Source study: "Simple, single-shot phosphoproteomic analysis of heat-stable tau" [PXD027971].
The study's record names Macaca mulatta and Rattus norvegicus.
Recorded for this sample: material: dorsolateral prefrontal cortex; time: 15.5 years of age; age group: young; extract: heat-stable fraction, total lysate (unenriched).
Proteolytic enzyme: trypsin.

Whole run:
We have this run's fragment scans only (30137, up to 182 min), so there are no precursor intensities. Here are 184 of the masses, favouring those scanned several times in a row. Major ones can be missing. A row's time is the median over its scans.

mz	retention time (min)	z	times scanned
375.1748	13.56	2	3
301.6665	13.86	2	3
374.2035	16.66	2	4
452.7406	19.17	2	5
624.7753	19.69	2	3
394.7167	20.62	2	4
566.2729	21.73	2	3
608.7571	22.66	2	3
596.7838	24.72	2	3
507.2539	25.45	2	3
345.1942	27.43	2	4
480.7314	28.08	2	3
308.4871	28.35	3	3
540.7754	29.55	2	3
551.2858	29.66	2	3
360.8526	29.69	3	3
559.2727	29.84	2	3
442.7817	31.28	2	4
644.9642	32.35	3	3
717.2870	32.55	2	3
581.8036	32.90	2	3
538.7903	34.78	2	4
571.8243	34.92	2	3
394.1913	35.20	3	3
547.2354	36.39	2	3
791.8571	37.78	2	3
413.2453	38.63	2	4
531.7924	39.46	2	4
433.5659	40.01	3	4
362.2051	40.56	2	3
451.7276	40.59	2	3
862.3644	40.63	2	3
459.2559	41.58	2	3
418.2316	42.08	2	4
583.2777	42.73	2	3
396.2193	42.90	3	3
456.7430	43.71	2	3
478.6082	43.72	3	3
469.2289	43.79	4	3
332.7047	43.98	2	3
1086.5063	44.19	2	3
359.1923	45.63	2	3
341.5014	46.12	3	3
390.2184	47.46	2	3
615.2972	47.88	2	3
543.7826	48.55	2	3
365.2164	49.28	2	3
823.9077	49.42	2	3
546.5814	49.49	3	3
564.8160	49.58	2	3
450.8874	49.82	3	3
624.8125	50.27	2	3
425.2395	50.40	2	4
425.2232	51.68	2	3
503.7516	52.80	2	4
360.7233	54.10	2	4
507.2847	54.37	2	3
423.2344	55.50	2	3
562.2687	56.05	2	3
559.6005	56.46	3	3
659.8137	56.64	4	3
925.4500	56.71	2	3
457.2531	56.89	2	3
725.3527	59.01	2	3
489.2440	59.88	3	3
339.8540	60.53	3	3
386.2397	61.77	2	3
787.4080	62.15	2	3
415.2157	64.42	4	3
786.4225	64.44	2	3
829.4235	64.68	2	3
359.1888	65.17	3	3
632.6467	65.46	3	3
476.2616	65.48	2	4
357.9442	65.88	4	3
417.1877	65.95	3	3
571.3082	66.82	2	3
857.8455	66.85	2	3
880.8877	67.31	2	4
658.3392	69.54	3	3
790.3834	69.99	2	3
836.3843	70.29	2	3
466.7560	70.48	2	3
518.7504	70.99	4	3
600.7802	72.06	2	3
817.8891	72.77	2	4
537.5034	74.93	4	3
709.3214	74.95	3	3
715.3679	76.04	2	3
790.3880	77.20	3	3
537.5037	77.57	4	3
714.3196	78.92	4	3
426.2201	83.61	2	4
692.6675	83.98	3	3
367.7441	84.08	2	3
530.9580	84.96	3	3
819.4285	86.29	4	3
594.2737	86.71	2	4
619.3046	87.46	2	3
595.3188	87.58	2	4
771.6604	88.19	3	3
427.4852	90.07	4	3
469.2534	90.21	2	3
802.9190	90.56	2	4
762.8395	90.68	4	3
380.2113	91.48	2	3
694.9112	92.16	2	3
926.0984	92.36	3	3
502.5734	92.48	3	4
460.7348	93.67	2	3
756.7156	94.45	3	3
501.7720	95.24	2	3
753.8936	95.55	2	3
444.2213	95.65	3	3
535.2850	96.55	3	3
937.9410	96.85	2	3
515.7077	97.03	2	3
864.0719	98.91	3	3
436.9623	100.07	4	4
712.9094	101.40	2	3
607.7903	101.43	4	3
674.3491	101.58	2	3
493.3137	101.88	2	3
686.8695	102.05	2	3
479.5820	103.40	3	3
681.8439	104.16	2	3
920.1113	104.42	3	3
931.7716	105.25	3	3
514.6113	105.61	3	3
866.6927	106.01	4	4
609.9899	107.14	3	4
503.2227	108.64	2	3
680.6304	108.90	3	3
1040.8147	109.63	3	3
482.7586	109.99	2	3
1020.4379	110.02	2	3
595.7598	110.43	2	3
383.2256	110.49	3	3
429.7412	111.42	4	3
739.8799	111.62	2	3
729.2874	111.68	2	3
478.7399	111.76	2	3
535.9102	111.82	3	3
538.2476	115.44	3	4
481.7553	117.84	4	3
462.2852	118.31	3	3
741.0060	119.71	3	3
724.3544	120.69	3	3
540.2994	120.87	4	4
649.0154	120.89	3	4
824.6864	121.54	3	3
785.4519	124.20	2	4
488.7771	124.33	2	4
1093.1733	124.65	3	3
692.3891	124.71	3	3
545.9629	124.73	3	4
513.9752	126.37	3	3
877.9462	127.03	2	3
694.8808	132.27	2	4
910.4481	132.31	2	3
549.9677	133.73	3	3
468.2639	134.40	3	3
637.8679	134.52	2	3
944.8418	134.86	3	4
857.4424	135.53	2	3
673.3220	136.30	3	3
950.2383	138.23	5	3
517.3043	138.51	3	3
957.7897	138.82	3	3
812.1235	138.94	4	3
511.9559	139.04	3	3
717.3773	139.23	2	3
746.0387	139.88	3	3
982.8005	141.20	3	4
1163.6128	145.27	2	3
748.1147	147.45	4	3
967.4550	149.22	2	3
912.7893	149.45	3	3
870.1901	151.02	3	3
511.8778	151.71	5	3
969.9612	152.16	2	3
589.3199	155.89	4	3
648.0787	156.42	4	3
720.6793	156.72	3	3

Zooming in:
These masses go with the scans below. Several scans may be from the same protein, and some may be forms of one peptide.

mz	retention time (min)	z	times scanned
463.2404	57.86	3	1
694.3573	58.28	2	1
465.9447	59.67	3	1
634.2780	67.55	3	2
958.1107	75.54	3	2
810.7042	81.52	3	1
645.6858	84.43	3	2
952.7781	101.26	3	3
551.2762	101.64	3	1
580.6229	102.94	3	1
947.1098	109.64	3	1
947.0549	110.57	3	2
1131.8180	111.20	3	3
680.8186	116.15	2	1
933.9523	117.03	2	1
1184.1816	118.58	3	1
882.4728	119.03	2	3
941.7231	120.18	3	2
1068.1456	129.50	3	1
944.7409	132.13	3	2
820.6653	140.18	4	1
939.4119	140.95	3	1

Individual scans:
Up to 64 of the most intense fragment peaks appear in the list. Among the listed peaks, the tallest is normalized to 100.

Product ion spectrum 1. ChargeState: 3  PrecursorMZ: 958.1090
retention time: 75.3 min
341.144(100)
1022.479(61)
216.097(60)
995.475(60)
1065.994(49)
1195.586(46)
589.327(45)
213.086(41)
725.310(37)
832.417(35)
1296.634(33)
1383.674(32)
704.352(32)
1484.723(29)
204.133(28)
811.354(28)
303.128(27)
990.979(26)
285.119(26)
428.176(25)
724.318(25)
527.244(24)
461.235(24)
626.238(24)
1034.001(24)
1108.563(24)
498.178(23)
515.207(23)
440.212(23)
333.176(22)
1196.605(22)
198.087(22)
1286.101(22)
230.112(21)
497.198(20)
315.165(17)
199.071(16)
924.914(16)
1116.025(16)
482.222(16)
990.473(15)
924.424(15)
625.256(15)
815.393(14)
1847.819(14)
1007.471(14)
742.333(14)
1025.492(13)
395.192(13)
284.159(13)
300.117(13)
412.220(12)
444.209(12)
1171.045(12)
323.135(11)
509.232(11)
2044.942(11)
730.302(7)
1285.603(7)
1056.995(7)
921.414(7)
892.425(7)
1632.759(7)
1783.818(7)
Ion assignments: 198.09 (b2-H2O), 199.07 (b2-NH3), 204.13 (y2), 213.09 (internal PD), 216.10 (b2), 284.16 (internal VSP), 285.12 (b3-H2O), 300.12 (internal SPD), 303.13 (b3), 315.17 (y3-H2O), 333.18 (y3), 341.14 (internal PDQ), 412.22 (internal QVSP), 428.18 (internal SPDQ), 440.21 (internal PDQV), 444.21 (y4-NH3), 461.24 (y4), 497.20 (b5-H2O), 498.18 (b5-NH3), 515.21 (b5), 527.24 (internal PDQVS), 589.33 (y5), 625.26 (b6-H2O), 626.24 (b6-NH3), 704.35 (y6), 724.32 (b7-H2O), 725.31 (b7-NH3), 742.33 (b7), 811.35 (b8-H2O), 815.39 (y7-NH3), 832.42 (y7), 924.42 (y16^2), 990.47 (y18-CH4SO^2), 990.98 (y18-CH4SO^2 13C), 995.48 (y8), 1007.47 (b10-H2O), 1022.48 (y18^2), 1025.49 (b10), 1057.00 (y19-H2O^2), 1065.99 (y19^2), 1108.56 (y9), 1171.05 (y21-NH3^2), 1195.59 (y10), 1285.60 (y23^2), 1296.63 (y11), 1383.67 (y12), 1484.72 (y13), 1783.82 (y16-CH4SO), 1847.82 (y16)
Suggested sequence: QSSPDQVSPVSEM[+15.9949]TSTSLYQDKQEGK
Confidence in the match: 99%

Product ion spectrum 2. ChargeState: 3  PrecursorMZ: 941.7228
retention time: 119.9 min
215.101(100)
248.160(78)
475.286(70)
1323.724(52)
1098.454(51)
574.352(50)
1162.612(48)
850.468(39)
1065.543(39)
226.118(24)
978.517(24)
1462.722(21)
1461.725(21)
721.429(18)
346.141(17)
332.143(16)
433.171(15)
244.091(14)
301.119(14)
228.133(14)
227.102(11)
Ion assignments: 215.10 (b2), 228.13 (internal NI), 244.09 (internal NE), 248.16 (y2), 346.14 (b3), 433.17 (b4), 475.29 (y4), 574.35 (y5), 721.43 (y6), 850.47 (y7), 978.52 (y8), 1065.54 (y9), 1162.61 (y10), 1461.73 (y13-H3PO4), 1462.72 (y13-H3PO4 13C)
Suggested sequence: DVMSDETNNEETES[+79.9663]PSQEFVNITK
Confidence in the match: 75%
Also possible: DVMSDETNNEET[+79.9663]ESPSQEFVNITK, 15%; DVMSDET[+79.9663]NNEETESPSQEFVNITK, 5%
The fragments leave the site open.

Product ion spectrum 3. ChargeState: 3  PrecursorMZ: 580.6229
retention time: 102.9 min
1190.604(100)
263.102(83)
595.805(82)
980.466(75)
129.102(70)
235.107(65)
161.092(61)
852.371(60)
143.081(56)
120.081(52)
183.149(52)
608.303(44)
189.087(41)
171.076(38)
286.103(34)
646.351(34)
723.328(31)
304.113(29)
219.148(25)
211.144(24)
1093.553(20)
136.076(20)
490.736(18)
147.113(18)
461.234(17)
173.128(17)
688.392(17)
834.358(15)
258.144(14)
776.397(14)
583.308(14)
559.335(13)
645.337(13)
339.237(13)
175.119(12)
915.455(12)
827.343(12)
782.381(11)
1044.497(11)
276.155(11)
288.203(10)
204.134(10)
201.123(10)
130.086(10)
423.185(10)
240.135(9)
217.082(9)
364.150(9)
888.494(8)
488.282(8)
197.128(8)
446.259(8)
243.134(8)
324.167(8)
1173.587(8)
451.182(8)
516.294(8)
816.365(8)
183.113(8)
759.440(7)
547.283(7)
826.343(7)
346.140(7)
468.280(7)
Ion assignments: 120.08 (imm(F)), 129.10 (y1-H2O), 130.09 (y1-NH3), 147.11 (y1), 161.09 (a2), 171.08 (b2-H2O), 183.15 (internal PI-CO), 189.09 (b2), 197.13 (internal VP), 211.14 (internal PI), 217.08 (internal TD), 235.11 (internal DF-CO), 258.14 (y2-H2O), 263.10 (internal DF), 276.16 (y2), 286.10 (b3-H2O), 304.11 (b3), 339.24 (internal PIK), 346.14 (internal TDF-H2O), 364.15 (internal TDF), 423.19 (a4), 451.18 (b4), 461.23 (y4), 468.28 (internal PIKE), 490.74 (y8^2), 547.28 (y9^2), 583.31 (internal PIKED), 595.81 (y10^2), 608.30 (y5), 645.34 (y11^2), 723.33 (y6), 834.36 (y7-H2O), 852.37 (y7), 980.47 (y8), 1093.55 (y9), 1173.59 (y10-NH3), 1190.60 (y10)
Suggested sequence: STDFVPIKEDFGQEK
Confidence in the match: 99%

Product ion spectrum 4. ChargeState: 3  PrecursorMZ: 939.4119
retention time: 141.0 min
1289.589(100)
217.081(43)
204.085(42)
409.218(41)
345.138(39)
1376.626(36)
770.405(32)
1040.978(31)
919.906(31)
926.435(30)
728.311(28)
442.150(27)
Ion assignments: 217.08 (b2), 345.14 (b3), 409.22 (y3), 926.44 (y8), 1289.59 (y11), 1376.63 (y12)
Suggested sequence: SEQSSMSIEFGQESPEHSLAMDFSR
Confidence in the match: 90%

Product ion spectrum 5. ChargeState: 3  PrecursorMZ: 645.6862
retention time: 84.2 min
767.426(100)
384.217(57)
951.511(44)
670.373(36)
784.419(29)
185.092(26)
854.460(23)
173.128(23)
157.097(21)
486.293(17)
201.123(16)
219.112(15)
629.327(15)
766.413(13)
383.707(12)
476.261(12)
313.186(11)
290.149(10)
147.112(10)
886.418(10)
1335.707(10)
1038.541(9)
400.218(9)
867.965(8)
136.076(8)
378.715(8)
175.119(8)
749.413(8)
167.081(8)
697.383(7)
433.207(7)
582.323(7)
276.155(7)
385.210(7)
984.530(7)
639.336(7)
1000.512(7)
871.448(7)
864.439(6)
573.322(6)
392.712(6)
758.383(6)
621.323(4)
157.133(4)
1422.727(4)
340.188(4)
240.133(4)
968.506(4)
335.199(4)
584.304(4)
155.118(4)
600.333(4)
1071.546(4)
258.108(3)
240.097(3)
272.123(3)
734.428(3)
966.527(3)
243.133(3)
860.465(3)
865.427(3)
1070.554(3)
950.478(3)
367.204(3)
Ion assignments: 147.11 (y1), 157.10 (internal SP-CO), 167.08 (internal SP-H2O), 173.13 (a2), 185.09 (internal SP), 201.12 (b2), 243.13 (internal LE), 272.12 (internal SPS), 276.16 (y2), 313.19 (internal PSK), 340.19 (b7-H2O^2), 383.71 (b8-H2O^2), 384.22 (y7^2), 385.21 (b4), 392.71 (b8^2), 400.22 (internal SPSK), 476.26 (y9^2), 486.29 (y4), 573.32 (y5), 582.32 (b6-H2O), 584.30 (internal PSKSPS), 600.33 (b6), 621.32 (internal PPSPLE), 670.37 (y6), 697.38 (b7), 749.41 (y7-H2O), 766.41 (b8-H2O), 767.43 (y7), 784.42 (b8), 854.46 (y8), 867.97 (y17^2), 951.51 (y9), 966.53 (b10-H2O), 984.53 (b10), 1038.54 (y10), 1335.71 (y13)
Suggested sequence: LSPSKSPSLSPSPPSPLEK
Confidence in the match: 99%

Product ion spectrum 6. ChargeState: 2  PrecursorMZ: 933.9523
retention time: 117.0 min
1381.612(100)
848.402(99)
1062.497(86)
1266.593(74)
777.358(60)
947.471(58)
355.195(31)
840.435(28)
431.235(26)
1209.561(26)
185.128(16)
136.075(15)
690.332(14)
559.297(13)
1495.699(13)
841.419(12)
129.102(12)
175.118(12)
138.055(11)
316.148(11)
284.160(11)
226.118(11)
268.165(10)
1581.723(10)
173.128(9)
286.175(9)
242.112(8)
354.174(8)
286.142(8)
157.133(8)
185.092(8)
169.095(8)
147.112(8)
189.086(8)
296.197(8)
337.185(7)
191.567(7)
Ion assignments: 157.13 (a2), 175.12 (y1), 185.13 (b2), 189.09 (internal TS), 268.17 (b3-H2O), 286.18 (b3), 316.15 (internal SLD), 355.20 (b4-H2O), 431.24 (y3), 559.30 (y4), 690.33 (y5), 777.36 (y6), 848.40 (y7), 947.47 (y8), 1062.50 (y9), 1209.56 (y10), 1266.59 (y11), 1381.61 (y12), 1581.72 (y14)
Suggested sequence: IATSLDGFDVASMQQQR
Confidence in the match: 99%

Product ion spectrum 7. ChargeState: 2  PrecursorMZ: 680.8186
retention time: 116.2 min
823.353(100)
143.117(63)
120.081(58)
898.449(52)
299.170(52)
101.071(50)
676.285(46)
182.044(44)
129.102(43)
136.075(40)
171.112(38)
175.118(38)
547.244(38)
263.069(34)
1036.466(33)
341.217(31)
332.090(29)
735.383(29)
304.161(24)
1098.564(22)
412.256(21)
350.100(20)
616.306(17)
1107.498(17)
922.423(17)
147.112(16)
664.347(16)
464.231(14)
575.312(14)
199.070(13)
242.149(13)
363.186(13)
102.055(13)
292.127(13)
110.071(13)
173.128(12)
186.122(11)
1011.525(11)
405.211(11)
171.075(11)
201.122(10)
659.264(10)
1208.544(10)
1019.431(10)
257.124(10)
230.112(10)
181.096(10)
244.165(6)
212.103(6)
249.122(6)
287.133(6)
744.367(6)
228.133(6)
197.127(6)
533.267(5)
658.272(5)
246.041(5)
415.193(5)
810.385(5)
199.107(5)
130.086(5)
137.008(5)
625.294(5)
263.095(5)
Ion assignments: 102.06 (imm(E)), 129.10 (y1-H2O), 130.09 (y1-NH3), 136.08 (imm(Y)), 147.11 (y1), 199.07 (b2-CH4SO), 263.07 (b2), 332.09 (b3-H2O), 350.10 (b3), 363.19 (y3), 464.23 (y4), 664.35 (y6), 735.38 (y7), 898.45 (y8), 1011.53 (y9), 1098.56 (y10)
Suggested sequence: DM[+15.9949]SLYASLTSEK
Confidence in the match: 99%
Probable co-eluting peptide: AVQLYQQTANVFENEER (3+), giving 171.11 (b2), 175.12 (y1), 299.17 (b3), 304.16 (y2), 412.26 (b4), 547.24 (y4), 575.31 (b5), 676.29 (y5), 823.35 (y6), 922.42 (y7), 1036.47 (y8), 1107.50 (y9), 1208.54 (y10)

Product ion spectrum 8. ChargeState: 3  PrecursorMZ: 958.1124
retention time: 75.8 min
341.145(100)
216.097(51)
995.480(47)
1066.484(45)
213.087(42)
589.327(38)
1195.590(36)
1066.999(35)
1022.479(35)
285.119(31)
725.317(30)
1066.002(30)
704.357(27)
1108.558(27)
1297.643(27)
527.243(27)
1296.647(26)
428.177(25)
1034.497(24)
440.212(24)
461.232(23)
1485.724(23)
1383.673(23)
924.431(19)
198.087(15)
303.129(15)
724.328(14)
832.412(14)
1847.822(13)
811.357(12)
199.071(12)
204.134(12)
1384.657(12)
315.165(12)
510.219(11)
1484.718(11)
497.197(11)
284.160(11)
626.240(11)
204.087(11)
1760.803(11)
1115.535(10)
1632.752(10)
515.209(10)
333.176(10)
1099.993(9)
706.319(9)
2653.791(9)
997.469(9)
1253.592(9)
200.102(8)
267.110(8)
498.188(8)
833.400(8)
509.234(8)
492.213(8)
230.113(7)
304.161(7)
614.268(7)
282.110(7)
The same precursor as scan 1. The peaks in common include that scan's y10, y11, y12, y13, y16, y16^2, y18^2 and y19^2.
Ion assignments: 198.09 (b2-H2O), 199.07 (b2-NH3), 204.13 (y2), 213.09 (internal PD), 216.10 (b2), 284.16 (internal VSP), 285.12 (b3-H2O), 303.13 (b3), 315.17 (y3-H2O), 333.18 (y3), 341.15 (internal PDQ), 428.18 (internal SPDQ), 440.21 (internal PDQV), 461.23 (y4), 497.20 (b5-H2O), 498.19 (b5-NH3), 515.21 (b5), 527.24 (internal PDQVS), 589.33 (y5), 626.24 (b6-NH3), 704.36 (y6), 724.33 (b7-H2O), 725.32 (b7-NH3), 811.36 (b8-H2O), 832.41 (y7), 924.43 (y16^2), 995.48 (y8), 1022.48 (y18^2), 1066.00 (y19^2), 1108.56 (y9), 1115.54 (y20^2), 1195.59 (y10), 1296.65 (y11), 1297.64 (y11 13C), 1383.67 (y12), 1484.72 (y13), 1760.80 (y15), 1847.82 (y16)
Suggested sequence: QSSPDQVSPVSEM[+15.9949]TSTSLYQDKQEGK
Confidence in the match: 99%

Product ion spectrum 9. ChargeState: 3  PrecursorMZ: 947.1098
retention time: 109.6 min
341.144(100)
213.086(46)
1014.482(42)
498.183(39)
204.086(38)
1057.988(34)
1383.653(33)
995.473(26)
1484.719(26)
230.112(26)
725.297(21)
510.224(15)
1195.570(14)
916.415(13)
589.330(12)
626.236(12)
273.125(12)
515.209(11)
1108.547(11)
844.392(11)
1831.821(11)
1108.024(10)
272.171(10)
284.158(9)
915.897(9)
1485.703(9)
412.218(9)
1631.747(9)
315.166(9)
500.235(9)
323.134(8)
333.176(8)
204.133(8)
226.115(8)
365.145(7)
Compared with scan 1, this peptide measures about 33.00 Da lighter. The peaks in common include that scan's y2, y3, y5, y8, y9, y10, y12 and y13.
Ion assignments: 204.13 (y2), 213.09 (internal PD), 284.16 (internal VSP), 315.17 (y3-H2O), 333.18 (y3), 341.14 (internal PDQ), 365.15 (b4-H2O), 412.22 (internal QVSP), 498.18 (b5), 589.33 (y5), 626.24 (b6), 725.30 (b7), 916.42 (y16^2), 995.47 (y8), 1014.48 (y18^2), 1057.99 (y19^2), 1108.55 (y9), 1195.57 (y10), 1383.65 (y12), 1484.72 (y13), 1831.82 (y16)
Suggested sequence: [-17.0265]-QSSPDQVSPVSEMTSTSLYQDKQEGK
Confidence in the match: 90%

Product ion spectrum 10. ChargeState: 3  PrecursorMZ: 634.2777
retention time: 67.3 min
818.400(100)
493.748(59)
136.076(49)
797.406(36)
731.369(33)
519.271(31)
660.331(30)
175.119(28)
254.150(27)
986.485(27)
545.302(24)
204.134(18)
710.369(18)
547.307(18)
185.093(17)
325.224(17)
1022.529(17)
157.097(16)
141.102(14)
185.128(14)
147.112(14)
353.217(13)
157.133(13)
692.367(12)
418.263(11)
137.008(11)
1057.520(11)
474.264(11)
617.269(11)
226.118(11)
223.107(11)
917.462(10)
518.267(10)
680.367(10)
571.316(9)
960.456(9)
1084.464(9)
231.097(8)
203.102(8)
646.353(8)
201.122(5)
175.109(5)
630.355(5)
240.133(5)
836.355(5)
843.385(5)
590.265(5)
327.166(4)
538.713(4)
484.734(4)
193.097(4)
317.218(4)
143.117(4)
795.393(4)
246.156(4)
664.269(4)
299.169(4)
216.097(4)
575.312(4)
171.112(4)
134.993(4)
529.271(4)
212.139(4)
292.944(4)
Ion assignments: 136.08 (imm(Y)), 147.11 (y1), 157.10 (b3-H2O^2), 175.11 (a2), 185.09 (b2-H2O), 201.12 (y4-NH3^2), 203.10 (b2), 204.13 (y2), 317.22 (y3), 418.26 (y4), 547.31 (y5), 664.27 (b6-H2O), 692.37 (y6-H2O), 710.37 (y6), 797.41 (y7), 843.39 (b9-H3PO4), 960.46 (y8)
Suggested sequence: TTKS[+79.9663]PSDSGYSYETIGK
Confidence in the match: 80%
Also possible: TTKSPS[+79.9663]DSGYSYETIGK, 10%
The fragments leave the site open.

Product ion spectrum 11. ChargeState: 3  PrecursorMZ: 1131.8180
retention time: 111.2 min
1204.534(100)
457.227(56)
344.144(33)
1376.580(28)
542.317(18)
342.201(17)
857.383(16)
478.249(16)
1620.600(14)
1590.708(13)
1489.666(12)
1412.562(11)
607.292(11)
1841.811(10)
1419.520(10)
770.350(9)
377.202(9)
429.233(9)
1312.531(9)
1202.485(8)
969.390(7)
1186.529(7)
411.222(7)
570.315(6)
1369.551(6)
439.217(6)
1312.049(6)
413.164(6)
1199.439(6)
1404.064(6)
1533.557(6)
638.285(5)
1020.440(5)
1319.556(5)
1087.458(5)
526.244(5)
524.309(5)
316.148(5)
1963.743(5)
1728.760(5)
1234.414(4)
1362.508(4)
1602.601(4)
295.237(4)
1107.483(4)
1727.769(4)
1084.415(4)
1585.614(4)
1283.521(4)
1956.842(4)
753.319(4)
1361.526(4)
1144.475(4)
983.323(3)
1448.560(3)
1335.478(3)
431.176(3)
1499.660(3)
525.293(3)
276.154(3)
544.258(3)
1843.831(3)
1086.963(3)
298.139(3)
Ion assignments: 276.15 (y2), 298.14 (internal DIS-H2O), 316.15 (internal DIS), 342.20 (b3), 344.14 (internal LDD), 377.20 (y3), 429.23 (a4), 431.18 (internal DDIS), 439.22 (b4-H2O), 457.23 (b4), 478.25 (y4), 542.32 (a5), 570.32 (b5), 607.29 (y5), 753.32 (y6-NH3), 770.35 (y6), 857.38 (y7), 1020.44 (y8), 1086.96 (y20^2), 1087.46 (y20^2 13C), 1107.48 (y9), 1144.48 (y21^2), 1186.53 (y10-H2O), 1204.53 (y10), 1283.52 (y23^2), 1312.53 (b25^2), 1319.56 (y11), 1376.58 (y12), 1404.06 (y26-NH3^2), 1412.56 (y26^2), 1489.67 (y13), 1590.71 (y14), 1727.77 (y15), 1728.76 (y15 13C), 1841.81 (y17), 1956.84 (y18)
Suggested sequence: LLDDISNGYDDSEDGGHTLGDPSYSYETTEK
Confidence in the match: 99%

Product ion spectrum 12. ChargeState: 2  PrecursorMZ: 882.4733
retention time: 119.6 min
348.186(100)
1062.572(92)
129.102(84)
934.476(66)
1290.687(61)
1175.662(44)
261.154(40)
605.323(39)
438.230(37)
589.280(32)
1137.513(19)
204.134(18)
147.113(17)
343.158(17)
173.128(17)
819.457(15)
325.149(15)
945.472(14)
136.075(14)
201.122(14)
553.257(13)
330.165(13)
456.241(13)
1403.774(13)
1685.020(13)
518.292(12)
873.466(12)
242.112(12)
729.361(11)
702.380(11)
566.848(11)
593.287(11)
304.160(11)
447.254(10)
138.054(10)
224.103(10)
Ion assignments: 129.10 (y1-H2O), 147.11 (y1), 173.13 (internal IS-CO), 201.12 (internal IS), 204.13 (y2), 242.11 (b3-H2O), 261.15 (y3), 330.17 (internal TLD), 343.16 (b4-H2O), 348.19 (y4), 447.25 (y5), 456.24 (b5-H2O), 518.29 (y6), 589.28 (b6), 605.32 (y7), 819.46 (y9), 873.47 (precursor-H2O^2), 934.48 (y10), 945.47 (b9), 1062.57 (y11), 1175.66 (y12), 1290.69 (y13), 1403.77 (y14)
Suggested sequence: ASTTLDIKDTISAVSGGK
Confidence in the match: 99%

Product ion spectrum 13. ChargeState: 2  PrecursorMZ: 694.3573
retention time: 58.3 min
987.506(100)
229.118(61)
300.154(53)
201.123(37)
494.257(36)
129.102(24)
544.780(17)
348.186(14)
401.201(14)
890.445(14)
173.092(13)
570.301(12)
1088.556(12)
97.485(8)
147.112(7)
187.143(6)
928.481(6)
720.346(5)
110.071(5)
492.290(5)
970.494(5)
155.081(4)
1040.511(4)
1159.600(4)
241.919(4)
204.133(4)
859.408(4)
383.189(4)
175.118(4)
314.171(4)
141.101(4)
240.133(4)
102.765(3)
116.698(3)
Ion assignments: 129.10 (y1-H2O), 147.11 (y1), 155.08 (internal PG), 173.09 (internal AT), 201.12 (a2), 204.13 (y2), 229.12 (b2), 300.15 (b3), 348.19 (y4), 383.19 (b4-H2O), 401.20 (b4), 494.26 (y10^2), 544.78 (y11^2), 720.35 (y7), 987.51 (y10), 1088.56 (y11), 1159.60 (y12)
Suggested sequence: DLATPGLEKDSGGK
Confidence in the match: 99%

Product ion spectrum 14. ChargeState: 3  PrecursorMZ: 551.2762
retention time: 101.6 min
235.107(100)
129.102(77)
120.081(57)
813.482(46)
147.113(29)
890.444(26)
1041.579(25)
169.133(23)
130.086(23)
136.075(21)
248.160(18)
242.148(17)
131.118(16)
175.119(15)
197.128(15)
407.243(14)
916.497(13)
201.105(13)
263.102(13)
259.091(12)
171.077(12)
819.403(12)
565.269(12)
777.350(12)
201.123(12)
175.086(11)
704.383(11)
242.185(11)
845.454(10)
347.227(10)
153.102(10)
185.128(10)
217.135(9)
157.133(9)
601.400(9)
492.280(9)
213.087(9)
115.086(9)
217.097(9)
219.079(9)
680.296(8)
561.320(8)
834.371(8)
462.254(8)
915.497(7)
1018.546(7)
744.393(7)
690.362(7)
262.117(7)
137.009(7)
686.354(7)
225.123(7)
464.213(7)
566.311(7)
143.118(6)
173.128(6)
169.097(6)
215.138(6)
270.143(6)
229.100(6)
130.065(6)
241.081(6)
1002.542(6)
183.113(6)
Ion assignments: 120.08 (imm(F)), 129.10 (y1-H2O), 130.09 (y1-NH3), 147.11 (y1), 235.11 (a2), 248.16 (y2), 263.10 (b2), 347.23 (y3), 462.25 (y4), 561.32 (y5), 566.31 (y10^2), 686.35 (y12-H2O^2), 690.36 (y6), 819.40 (y7), 890.44 (y8), 1018.55 (y9)
Suggested sequence: DFEELKAEEVDVTK
Confidence in the match: 99%

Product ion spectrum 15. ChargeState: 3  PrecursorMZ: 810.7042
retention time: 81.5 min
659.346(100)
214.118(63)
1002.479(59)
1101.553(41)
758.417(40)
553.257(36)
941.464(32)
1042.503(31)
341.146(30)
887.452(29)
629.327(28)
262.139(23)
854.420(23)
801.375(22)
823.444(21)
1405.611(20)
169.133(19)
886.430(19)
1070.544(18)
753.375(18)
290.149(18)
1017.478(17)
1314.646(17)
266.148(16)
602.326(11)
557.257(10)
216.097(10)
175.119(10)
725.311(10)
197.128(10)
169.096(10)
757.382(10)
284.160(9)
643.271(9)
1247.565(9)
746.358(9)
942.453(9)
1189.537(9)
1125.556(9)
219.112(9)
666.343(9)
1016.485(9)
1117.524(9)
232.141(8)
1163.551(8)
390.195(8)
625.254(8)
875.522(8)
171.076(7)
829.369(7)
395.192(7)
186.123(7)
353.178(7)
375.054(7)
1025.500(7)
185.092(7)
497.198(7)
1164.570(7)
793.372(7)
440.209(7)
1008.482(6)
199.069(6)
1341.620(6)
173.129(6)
Against scan 1, the neutral mass is about 442.21 Da lighter. Shared peaks include that scan's b2 and b10. Moved by the same mass: that scan's y6 to 262.14 (y2 here), y7 to 390.20 (y3 here), y8 to 553.26 (y4 here), y9 to 666.34 (y5 here), y10 to 753.38 (y6 here).
Ion assignments: 199.07 (b2-NH3), 216.10 (b2), 262.14 (y2), 266.15 (internal VSP-H2O), 284.16 (internal VSP), 341.15 (internal PDQ), 390.20 (y3), 440.21 (internal PDQV), 497.20 (b5-H2O), 553.26 (y4), 625.25 (b6-H2O), 643.27 (b6), 666.34 (y5), 725.31 (b7-NH3), 753.38 (y6), 801.38 (y14^2), 829.37 (b8), 854.42 (y7), 941.46 (y8), 1025.50 (b10), 1042.50 (y9), 1189.54 (y10), 1341.62 (y12-CH4SO), 1405.61 (y12)
Suggested sequence: QSSPDQVSPVSEM[+15.9949]TSTSLYQDK
Confidence in the match: 99%

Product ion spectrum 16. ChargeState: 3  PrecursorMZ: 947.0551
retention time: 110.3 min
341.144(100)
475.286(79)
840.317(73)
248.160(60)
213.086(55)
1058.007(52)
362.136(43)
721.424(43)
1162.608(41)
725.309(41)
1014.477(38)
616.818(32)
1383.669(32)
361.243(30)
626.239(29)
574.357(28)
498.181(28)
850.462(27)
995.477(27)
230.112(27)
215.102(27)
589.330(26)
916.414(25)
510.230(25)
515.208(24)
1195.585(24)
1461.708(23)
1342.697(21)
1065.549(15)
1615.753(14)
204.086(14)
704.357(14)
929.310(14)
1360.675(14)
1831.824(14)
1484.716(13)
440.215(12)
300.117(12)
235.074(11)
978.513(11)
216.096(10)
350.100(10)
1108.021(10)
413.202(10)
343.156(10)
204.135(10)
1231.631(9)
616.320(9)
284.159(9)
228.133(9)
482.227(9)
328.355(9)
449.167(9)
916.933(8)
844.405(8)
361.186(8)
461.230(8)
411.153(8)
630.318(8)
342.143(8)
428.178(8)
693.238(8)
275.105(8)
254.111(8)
Ion assignments: 215.10 (b2), 248.16 (y2), 350.10 (internal M[+15.9949]SD), 361.19 (internal FVN), 361.24 (y3), 362.14 (b3), 449.17 (b4), 475.29 (y4), 574.36 (y5), 616.32 (y11-H3PO4^2), 693.24 (b6), 721.42 (y6), 850.46 (y7), 978.51 (y8), 1065.55 (y9), 1162.61 (y10), 1231.63 (y11-H3PO4), 1360.68 (y12-H3PO4), 1461.71 (y13-H3PO4)
Suggested sequence: DVM[+15.9949]SDETNNEETES[+79.9663]PSQEFVNITK
Confidence in the match: 98%

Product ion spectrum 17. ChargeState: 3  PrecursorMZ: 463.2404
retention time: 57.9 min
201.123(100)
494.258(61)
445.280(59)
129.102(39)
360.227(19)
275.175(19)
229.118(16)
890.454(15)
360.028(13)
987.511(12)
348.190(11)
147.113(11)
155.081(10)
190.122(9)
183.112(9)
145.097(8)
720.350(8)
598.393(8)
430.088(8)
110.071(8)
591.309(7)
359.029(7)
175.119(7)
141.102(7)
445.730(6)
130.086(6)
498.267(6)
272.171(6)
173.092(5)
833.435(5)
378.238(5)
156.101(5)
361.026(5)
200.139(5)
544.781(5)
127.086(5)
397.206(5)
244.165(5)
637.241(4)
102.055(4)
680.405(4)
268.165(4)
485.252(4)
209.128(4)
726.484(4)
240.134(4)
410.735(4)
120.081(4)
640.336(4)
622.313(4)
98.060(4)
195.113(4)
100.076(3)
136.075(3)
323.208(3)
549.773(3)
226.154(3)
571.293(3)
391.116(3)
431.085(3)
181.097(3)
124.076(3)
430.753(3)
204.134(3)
The same neutral mass as scan 13, in a different charge state and at about the same time. Shared peaks include that scan's b2, y1, y2, y4, y7, y10, y10^2 and y11^2.
Ion assignments: 102.06 (imm(E)), 127.09 (internal PG-CO), 129.10 (y1-H2O), 130.09 (y1-NH3), 145.10 (internal AT-CO), 147.11 (y1), 155.08 (internal PG), 173.09 (internal AT), 201.12 (a2), 204.13 (y2), 229.12 (b2), 268.17 (internal PGL), 348.19 (y4), 397.21 (internal PGLE), 445.73 (y9^2), 485.25 (y10-H2O^2), 494.26 (y10^2), 544.78 (y11^2), 571.29 (y12-H2O^2), 591.31 (y6), 720.35 (y7), 833.44 (y8), 890.45 (y9), 987.51 (y10)
Suggested sequence: DLATPGLEKDSGGK
Confidence in the match: 99%

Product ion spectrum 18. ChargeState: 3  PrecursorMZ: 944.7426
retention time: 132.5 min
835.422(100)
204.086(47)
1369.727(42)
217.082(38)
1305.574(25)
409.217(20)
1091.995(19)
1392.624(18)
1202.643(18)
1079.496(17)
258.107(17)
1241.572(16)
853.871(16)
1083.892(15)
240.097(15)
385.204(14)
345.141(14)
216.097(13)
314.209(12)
Against scan 4, this peptide measures about 15.99 Da heavier. The peaks in common include scan 4's b2, b3 and y3. Shifted by that mass: that scan's y11 to 1305.57, y12 to 1392.62.
Ion assignments: 217.08 (b2), 345.14 (b3), 409.22 (y3), 853.87 (y15^2), 1079.50 (y9), 1092.00 (y19^2), 1305.57 (y11), 1392.62 (y12)
Suggested sequence: SEQSSMSIEFGQESPEHSLAM[+15.9949]DFSR
Confidence in the match: 90%

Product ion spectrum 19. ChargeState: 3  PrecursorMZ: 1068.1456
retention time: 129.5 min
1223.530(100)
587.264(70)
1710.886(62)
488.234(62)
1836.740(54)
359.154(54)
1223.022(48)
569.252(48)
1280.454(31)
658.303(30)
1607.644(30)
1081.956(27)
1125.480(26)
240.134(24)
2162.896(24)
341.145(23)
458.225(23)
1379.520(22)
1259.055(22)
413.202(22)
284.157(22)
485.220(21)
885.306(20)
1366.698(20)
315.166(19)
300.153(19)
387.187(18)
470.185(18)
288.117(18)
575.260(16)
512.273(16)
Ion assignments: 240.13 (b3-H2O), 288.12 (internal SAE), 341.15 (internal TQE-H2O), 359.15 (internal TQE), 387.19 (b4), 413.20 (internal VSPE), 458.23 (b5), 488.23 (y4), 569.25 (b6-H2O), 587.26 (b6), 1081.96 (y18^2), 1125.48 (y19^2), 1223.53 (y21^2), 1259.06 (y22^2), 2162.90 (y18)
Suggested sequence: VSAEAEVAPVSPEVTQEVVEEHC[+57.0215]AS[+79.9663]PEDK
Confidence in the match: 65%
Also possible: VSAEAEVAPVSPEVT[+79.9663]QEVVEEHC[+57.0215]ASPEDK, 20%
The fragments leave the site open.

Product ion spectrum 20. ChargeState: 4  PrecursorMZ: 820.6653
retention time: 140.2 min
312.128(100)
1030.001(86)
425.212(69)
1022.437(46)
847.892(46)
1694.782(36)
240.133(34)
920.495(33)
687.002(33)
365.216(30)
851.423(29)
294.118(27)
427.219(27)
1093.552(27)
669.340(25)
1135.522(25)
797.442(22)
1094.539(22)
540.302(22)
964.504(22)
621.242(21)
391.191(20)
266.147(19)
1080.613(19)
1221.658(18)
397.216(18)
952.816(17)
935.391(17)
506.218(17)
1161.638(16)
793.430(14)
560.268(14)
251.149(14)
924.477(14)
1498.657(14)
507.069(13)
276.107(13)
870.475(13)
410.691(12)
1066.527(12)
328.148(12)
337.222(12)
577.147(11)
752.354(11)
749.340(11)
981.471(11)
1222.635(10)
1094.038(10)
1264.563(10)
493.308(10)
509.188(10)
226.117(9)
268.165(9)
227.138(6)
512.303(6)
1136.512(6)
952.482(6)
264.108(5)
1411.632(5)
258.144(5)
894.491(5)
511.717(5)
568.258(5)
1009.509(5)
Ion assignments: 240.13 (internal EK-H2O), 251.15 (internal HL), 258.14 (internal EK), 266.15 (internal PPA), 268.17 (internal PAV), 294.12 (b3-H2O), 312.13 (b3), 328.15 (internal PTE), 365.22 (internal PPAV), 391.19 (y3), 397.22 (a4), 410.69 (y7^2), 425.21 (b4), 427.22 (internal PTEV), 506.22 (y4), 511.72 (y9^2), 540.30 (internal PTEVI), 560.27 (internal PVSFE), 568.26 (y10^2), 621.24 (y5), 669.34 (internal PTEVIE), 687.00 (y19^3), 749.34 (y6), 752.35 (b7), 793.43 (b15^2), 847.89 (y15^2), 851.42 (b8), 935.39 (y8), 952.48 (y26^3), 952.82 (y26^3 13C), 964.50 (b9), 981.47 (y18^2), 1022.44 (y9), 1030.00 (y19^2), 1093.55 (b10), 1094.04 (y20^2), 1094.54 (y20^2 13C), 1135.52 (y10), 1221.66 (b11), 1264.56 (y11), 1411.63 (y12), 1498.66 (y13), 1694.78 (y15)
Suggested sequence: SSHLPTEVIEKPPAVPVSFEISDAKDDSER
Confidence in the match: 99%

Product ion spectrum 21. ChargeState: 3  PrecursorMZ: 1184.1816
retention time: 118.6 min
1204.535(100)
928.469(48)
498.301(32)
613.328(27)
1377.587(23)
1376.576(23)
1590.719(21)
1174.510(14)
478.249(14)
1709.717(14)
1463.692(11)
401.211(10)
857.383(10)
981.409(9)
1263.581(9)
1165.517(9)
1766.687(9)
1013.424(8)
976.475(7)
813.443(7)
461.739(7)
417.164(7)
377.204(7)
Against scan 11, this peptide measures about 157.09 Da heavier. Shared peaks include scan 11's y3, y4, y7, y10, y12 and y14.
Ion assignments: 377.20 (y3), 478.25 (y4), 498.30 (b4), 613.33 (b5), 813.44 (b7), 857.38 (y7), 928.47 (b8), 1204.54 (y10), 1263.58 (b11), 1376.58 (y12), 1377.59 (y12 13C), 1590.72 (y14), 1709.72 (b15)
Suggested sequence: RLLDDISN[+0.9840]GYDDSEDGGHTLGDPSYSYETTEK
Confidence in the match: 90%

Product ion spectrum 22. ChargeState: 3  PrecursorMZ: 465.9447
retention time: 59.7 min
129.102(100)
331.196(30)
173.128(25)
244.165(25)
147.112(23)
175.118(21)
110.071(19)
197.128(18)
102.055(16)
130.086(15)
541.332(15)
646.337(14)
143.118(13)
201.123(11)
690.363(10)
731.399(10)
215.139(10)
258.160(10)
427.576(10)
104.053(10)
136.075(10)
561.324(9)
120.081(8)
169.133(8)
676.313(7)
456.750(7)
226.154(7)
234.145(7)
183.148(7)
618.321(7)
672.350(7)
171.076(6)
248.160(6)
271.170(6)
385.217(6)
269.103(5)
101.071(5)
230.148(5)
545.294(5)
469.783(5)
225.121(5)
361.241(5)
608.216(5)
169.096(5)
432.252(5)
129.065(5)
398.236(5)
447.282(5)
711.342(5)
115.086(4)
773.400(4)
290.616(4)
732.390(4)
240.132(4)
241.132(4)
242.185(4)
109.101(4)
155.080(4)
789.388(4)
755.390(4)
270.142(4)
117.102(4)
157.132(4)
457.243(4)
Ion assignments: 102.06 (a1), 129.10 (y1-H2O), 130.09 (y1-NH3), 147.11 (y1), 234.15 (y2), 271.17 (y5^2), 331.20 (y3), 469.78 (y9^2), 541.33 (y5)
Suggested sequence: ESLKPATKPLPSK
Confidence in the match: 90%

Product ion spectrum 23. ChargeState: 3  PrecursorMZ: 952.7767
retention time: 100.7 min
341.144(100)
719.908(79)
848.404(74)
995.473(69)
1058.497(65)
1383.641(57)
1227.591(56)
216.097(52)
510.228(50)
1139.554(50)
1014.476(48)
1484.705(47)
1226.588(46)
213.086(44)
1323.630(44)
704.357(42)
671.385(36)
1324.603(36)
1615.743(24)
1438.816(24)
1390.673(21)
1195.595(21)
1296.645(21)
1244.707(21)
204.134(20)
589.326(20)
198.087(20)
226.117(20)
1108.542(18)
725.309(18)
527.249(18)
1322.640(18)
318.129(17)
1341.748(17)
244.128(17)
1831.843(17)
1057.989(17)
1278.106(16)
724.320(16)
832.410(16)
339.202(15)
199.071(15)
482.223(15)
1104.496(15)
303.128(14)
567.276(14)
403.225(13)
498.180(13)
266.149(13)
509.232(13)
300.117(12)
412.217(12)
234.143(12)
Against scan 1, this peptide measures about 16.00 Da lighter. Recurring here: scan 1's y5, y6, y7, y8, y9, y10, y11 and y13. Shifted by that mass, divided by the ion's charge: scan 1's y16 to 1831.84, y18^2 to 1014.48, y19^2 to 1057.99.
Ion assignments: 198.09 (b2-H2O), 199.07 (b2-NH3), 204.13 (y2), 216.10 (b2), 300.12 (internal SPD), 303.13 (b3), 341.14 (internal PDQ), 412.22 (internal QVSP), 498.18 (b5-NH3), 589.33 (y5), 704.36 (y6), 724.32 (b7-H2O), 725.31 (b7-NH3), 832.41 (y7), 995.47 (y8), 1014.48 (y18^2), 1057.99 (y19^2), 1108.54 (y9), 1195.60 (y10), 1296.65 (y11), 1383.64 (y12), 1484.71 (y13), 1615.74 (y14), 1831.84 (y16)
Suggested sequence: QSSPDQVSPVSEMTSTSLYQDKQEGK
Confidence in the match: 99%

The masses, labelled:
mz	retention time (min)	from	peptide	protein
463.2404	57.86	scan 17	DLATPGLEKDSGGK	Microtubule-associated protein 1B (G7MU92)
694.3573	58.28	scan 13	DLATPGLEKDSGGK	Microtubule-associated protein 1B (G7MU92)
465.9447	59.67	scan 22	ESLKPATKPLPSK	Microtubule-associated protein 1B (G7MU92)
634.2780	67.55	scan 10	TTKS[+79.9663]PSDSGYSYETIGK (site uncertain)	Microtubule-associated protein 1B (G7MU92)
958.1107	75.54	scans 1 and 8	QSSPDQVSPVSEM[+15.9949]TSTSLYQDKQEGK	Microtubule-associated protein 1B (G7MU92)
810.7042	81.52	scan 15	QSSPDQVSPVSEM[+15.9949]TSTSLYQDK	Microtubule-associated protein 1B (G7MU92)
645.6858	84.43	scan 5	LSPSKSPSLSPSPPSPLEK	Microtubule-associated protein 1B (G7MU92)
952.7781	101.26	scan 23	QSSPDQVSPVSEMTSTSLYQDKQEGK	Microtubule-associated protein 1B (G7MU92)
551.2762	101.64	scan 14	DFEELKAEEVDVTK	Microtubule-associated protein 1B (G7MU92)
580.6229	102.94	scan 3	STDFVPIKEDFGQEK	Microtubule-associated protein 1B (G7MU92)
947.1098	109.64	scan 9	[-17.0265]-QSSPDQVSPVSEMTSTSLYQDKQEGK	Microtubule-associated protein 1B (G7MU92)
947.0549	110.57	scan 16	DVM[+15.9949]SDETNNEETES[+79.9663]PSQEFVNITK	Microtubule-associated protein 1B (G7MU92)
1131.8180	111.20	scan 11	LLDDISNGYDDSEDGGHTLGDPSYSYETTEK	Microtubule-associated protein 1B (G7MU92)
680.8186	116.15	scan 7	DM[+15.9949]SLYASLTSEK	Microtubule-associated protein 1B (G7MU92)
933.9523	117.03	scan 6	IATSLDGFDVASMQQQR	PLIN3
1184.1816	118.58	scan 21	RLLDDISN[+0.9840]GYDDSEDGGHTLGDPSYSYETTEK	Microtubule-associated protein 1B (G7MU92)
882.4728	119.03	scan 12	ASTTLDIKDTISAVSGGK	Microtubule-associated protein 1B (G7MU92)
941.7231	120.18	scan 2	DVMSDETNNEETES[+79.9663]PSQEFVNITK (site uncertain)	Microtubule-associated protein 1B (G7MU92)
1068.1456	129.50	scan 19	VSAEAEVAPVSPEVTQEVVEEHC[+57.0215]AS[+79.9663]PEDK (site uncertain)	Microtubule-associated protein 1B (G7MU92)
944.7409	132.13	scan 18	SEQSSMSIEFGQESPEHSLAM[+15.9949]DFSR	Microtubule-associated protein 1B (G7MU92)
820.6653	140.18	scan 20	SSHLPTEVIEKPPAVPVSFEISDAKDDSER	Microtubule-associated protein 1B (G7MU92)
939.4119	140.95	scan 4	SEQSSMSIEFGQESPEHSLAMDFSR	Microtubule-associated protein 1B (G7MU92)

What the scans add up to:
- Scans 1, 2, 3, 4, 5, 7, 8, 9, 10, 11, 12, 13, 14, 15, 16, 17, 18, 19, 20, 21, 22 and 23: 16 peptides of Microtubule-associated protein 1B (EGK_16567, G7MU92). These scans cover residues 543-555, 839-852, 1141-1164, 1233-1269, 1288-1316, 1345-1374, 1436-1476, 1640-1664, 1758-1769, 1850-1863, 1912-1928 and 1982-2013 of its 2468 residues.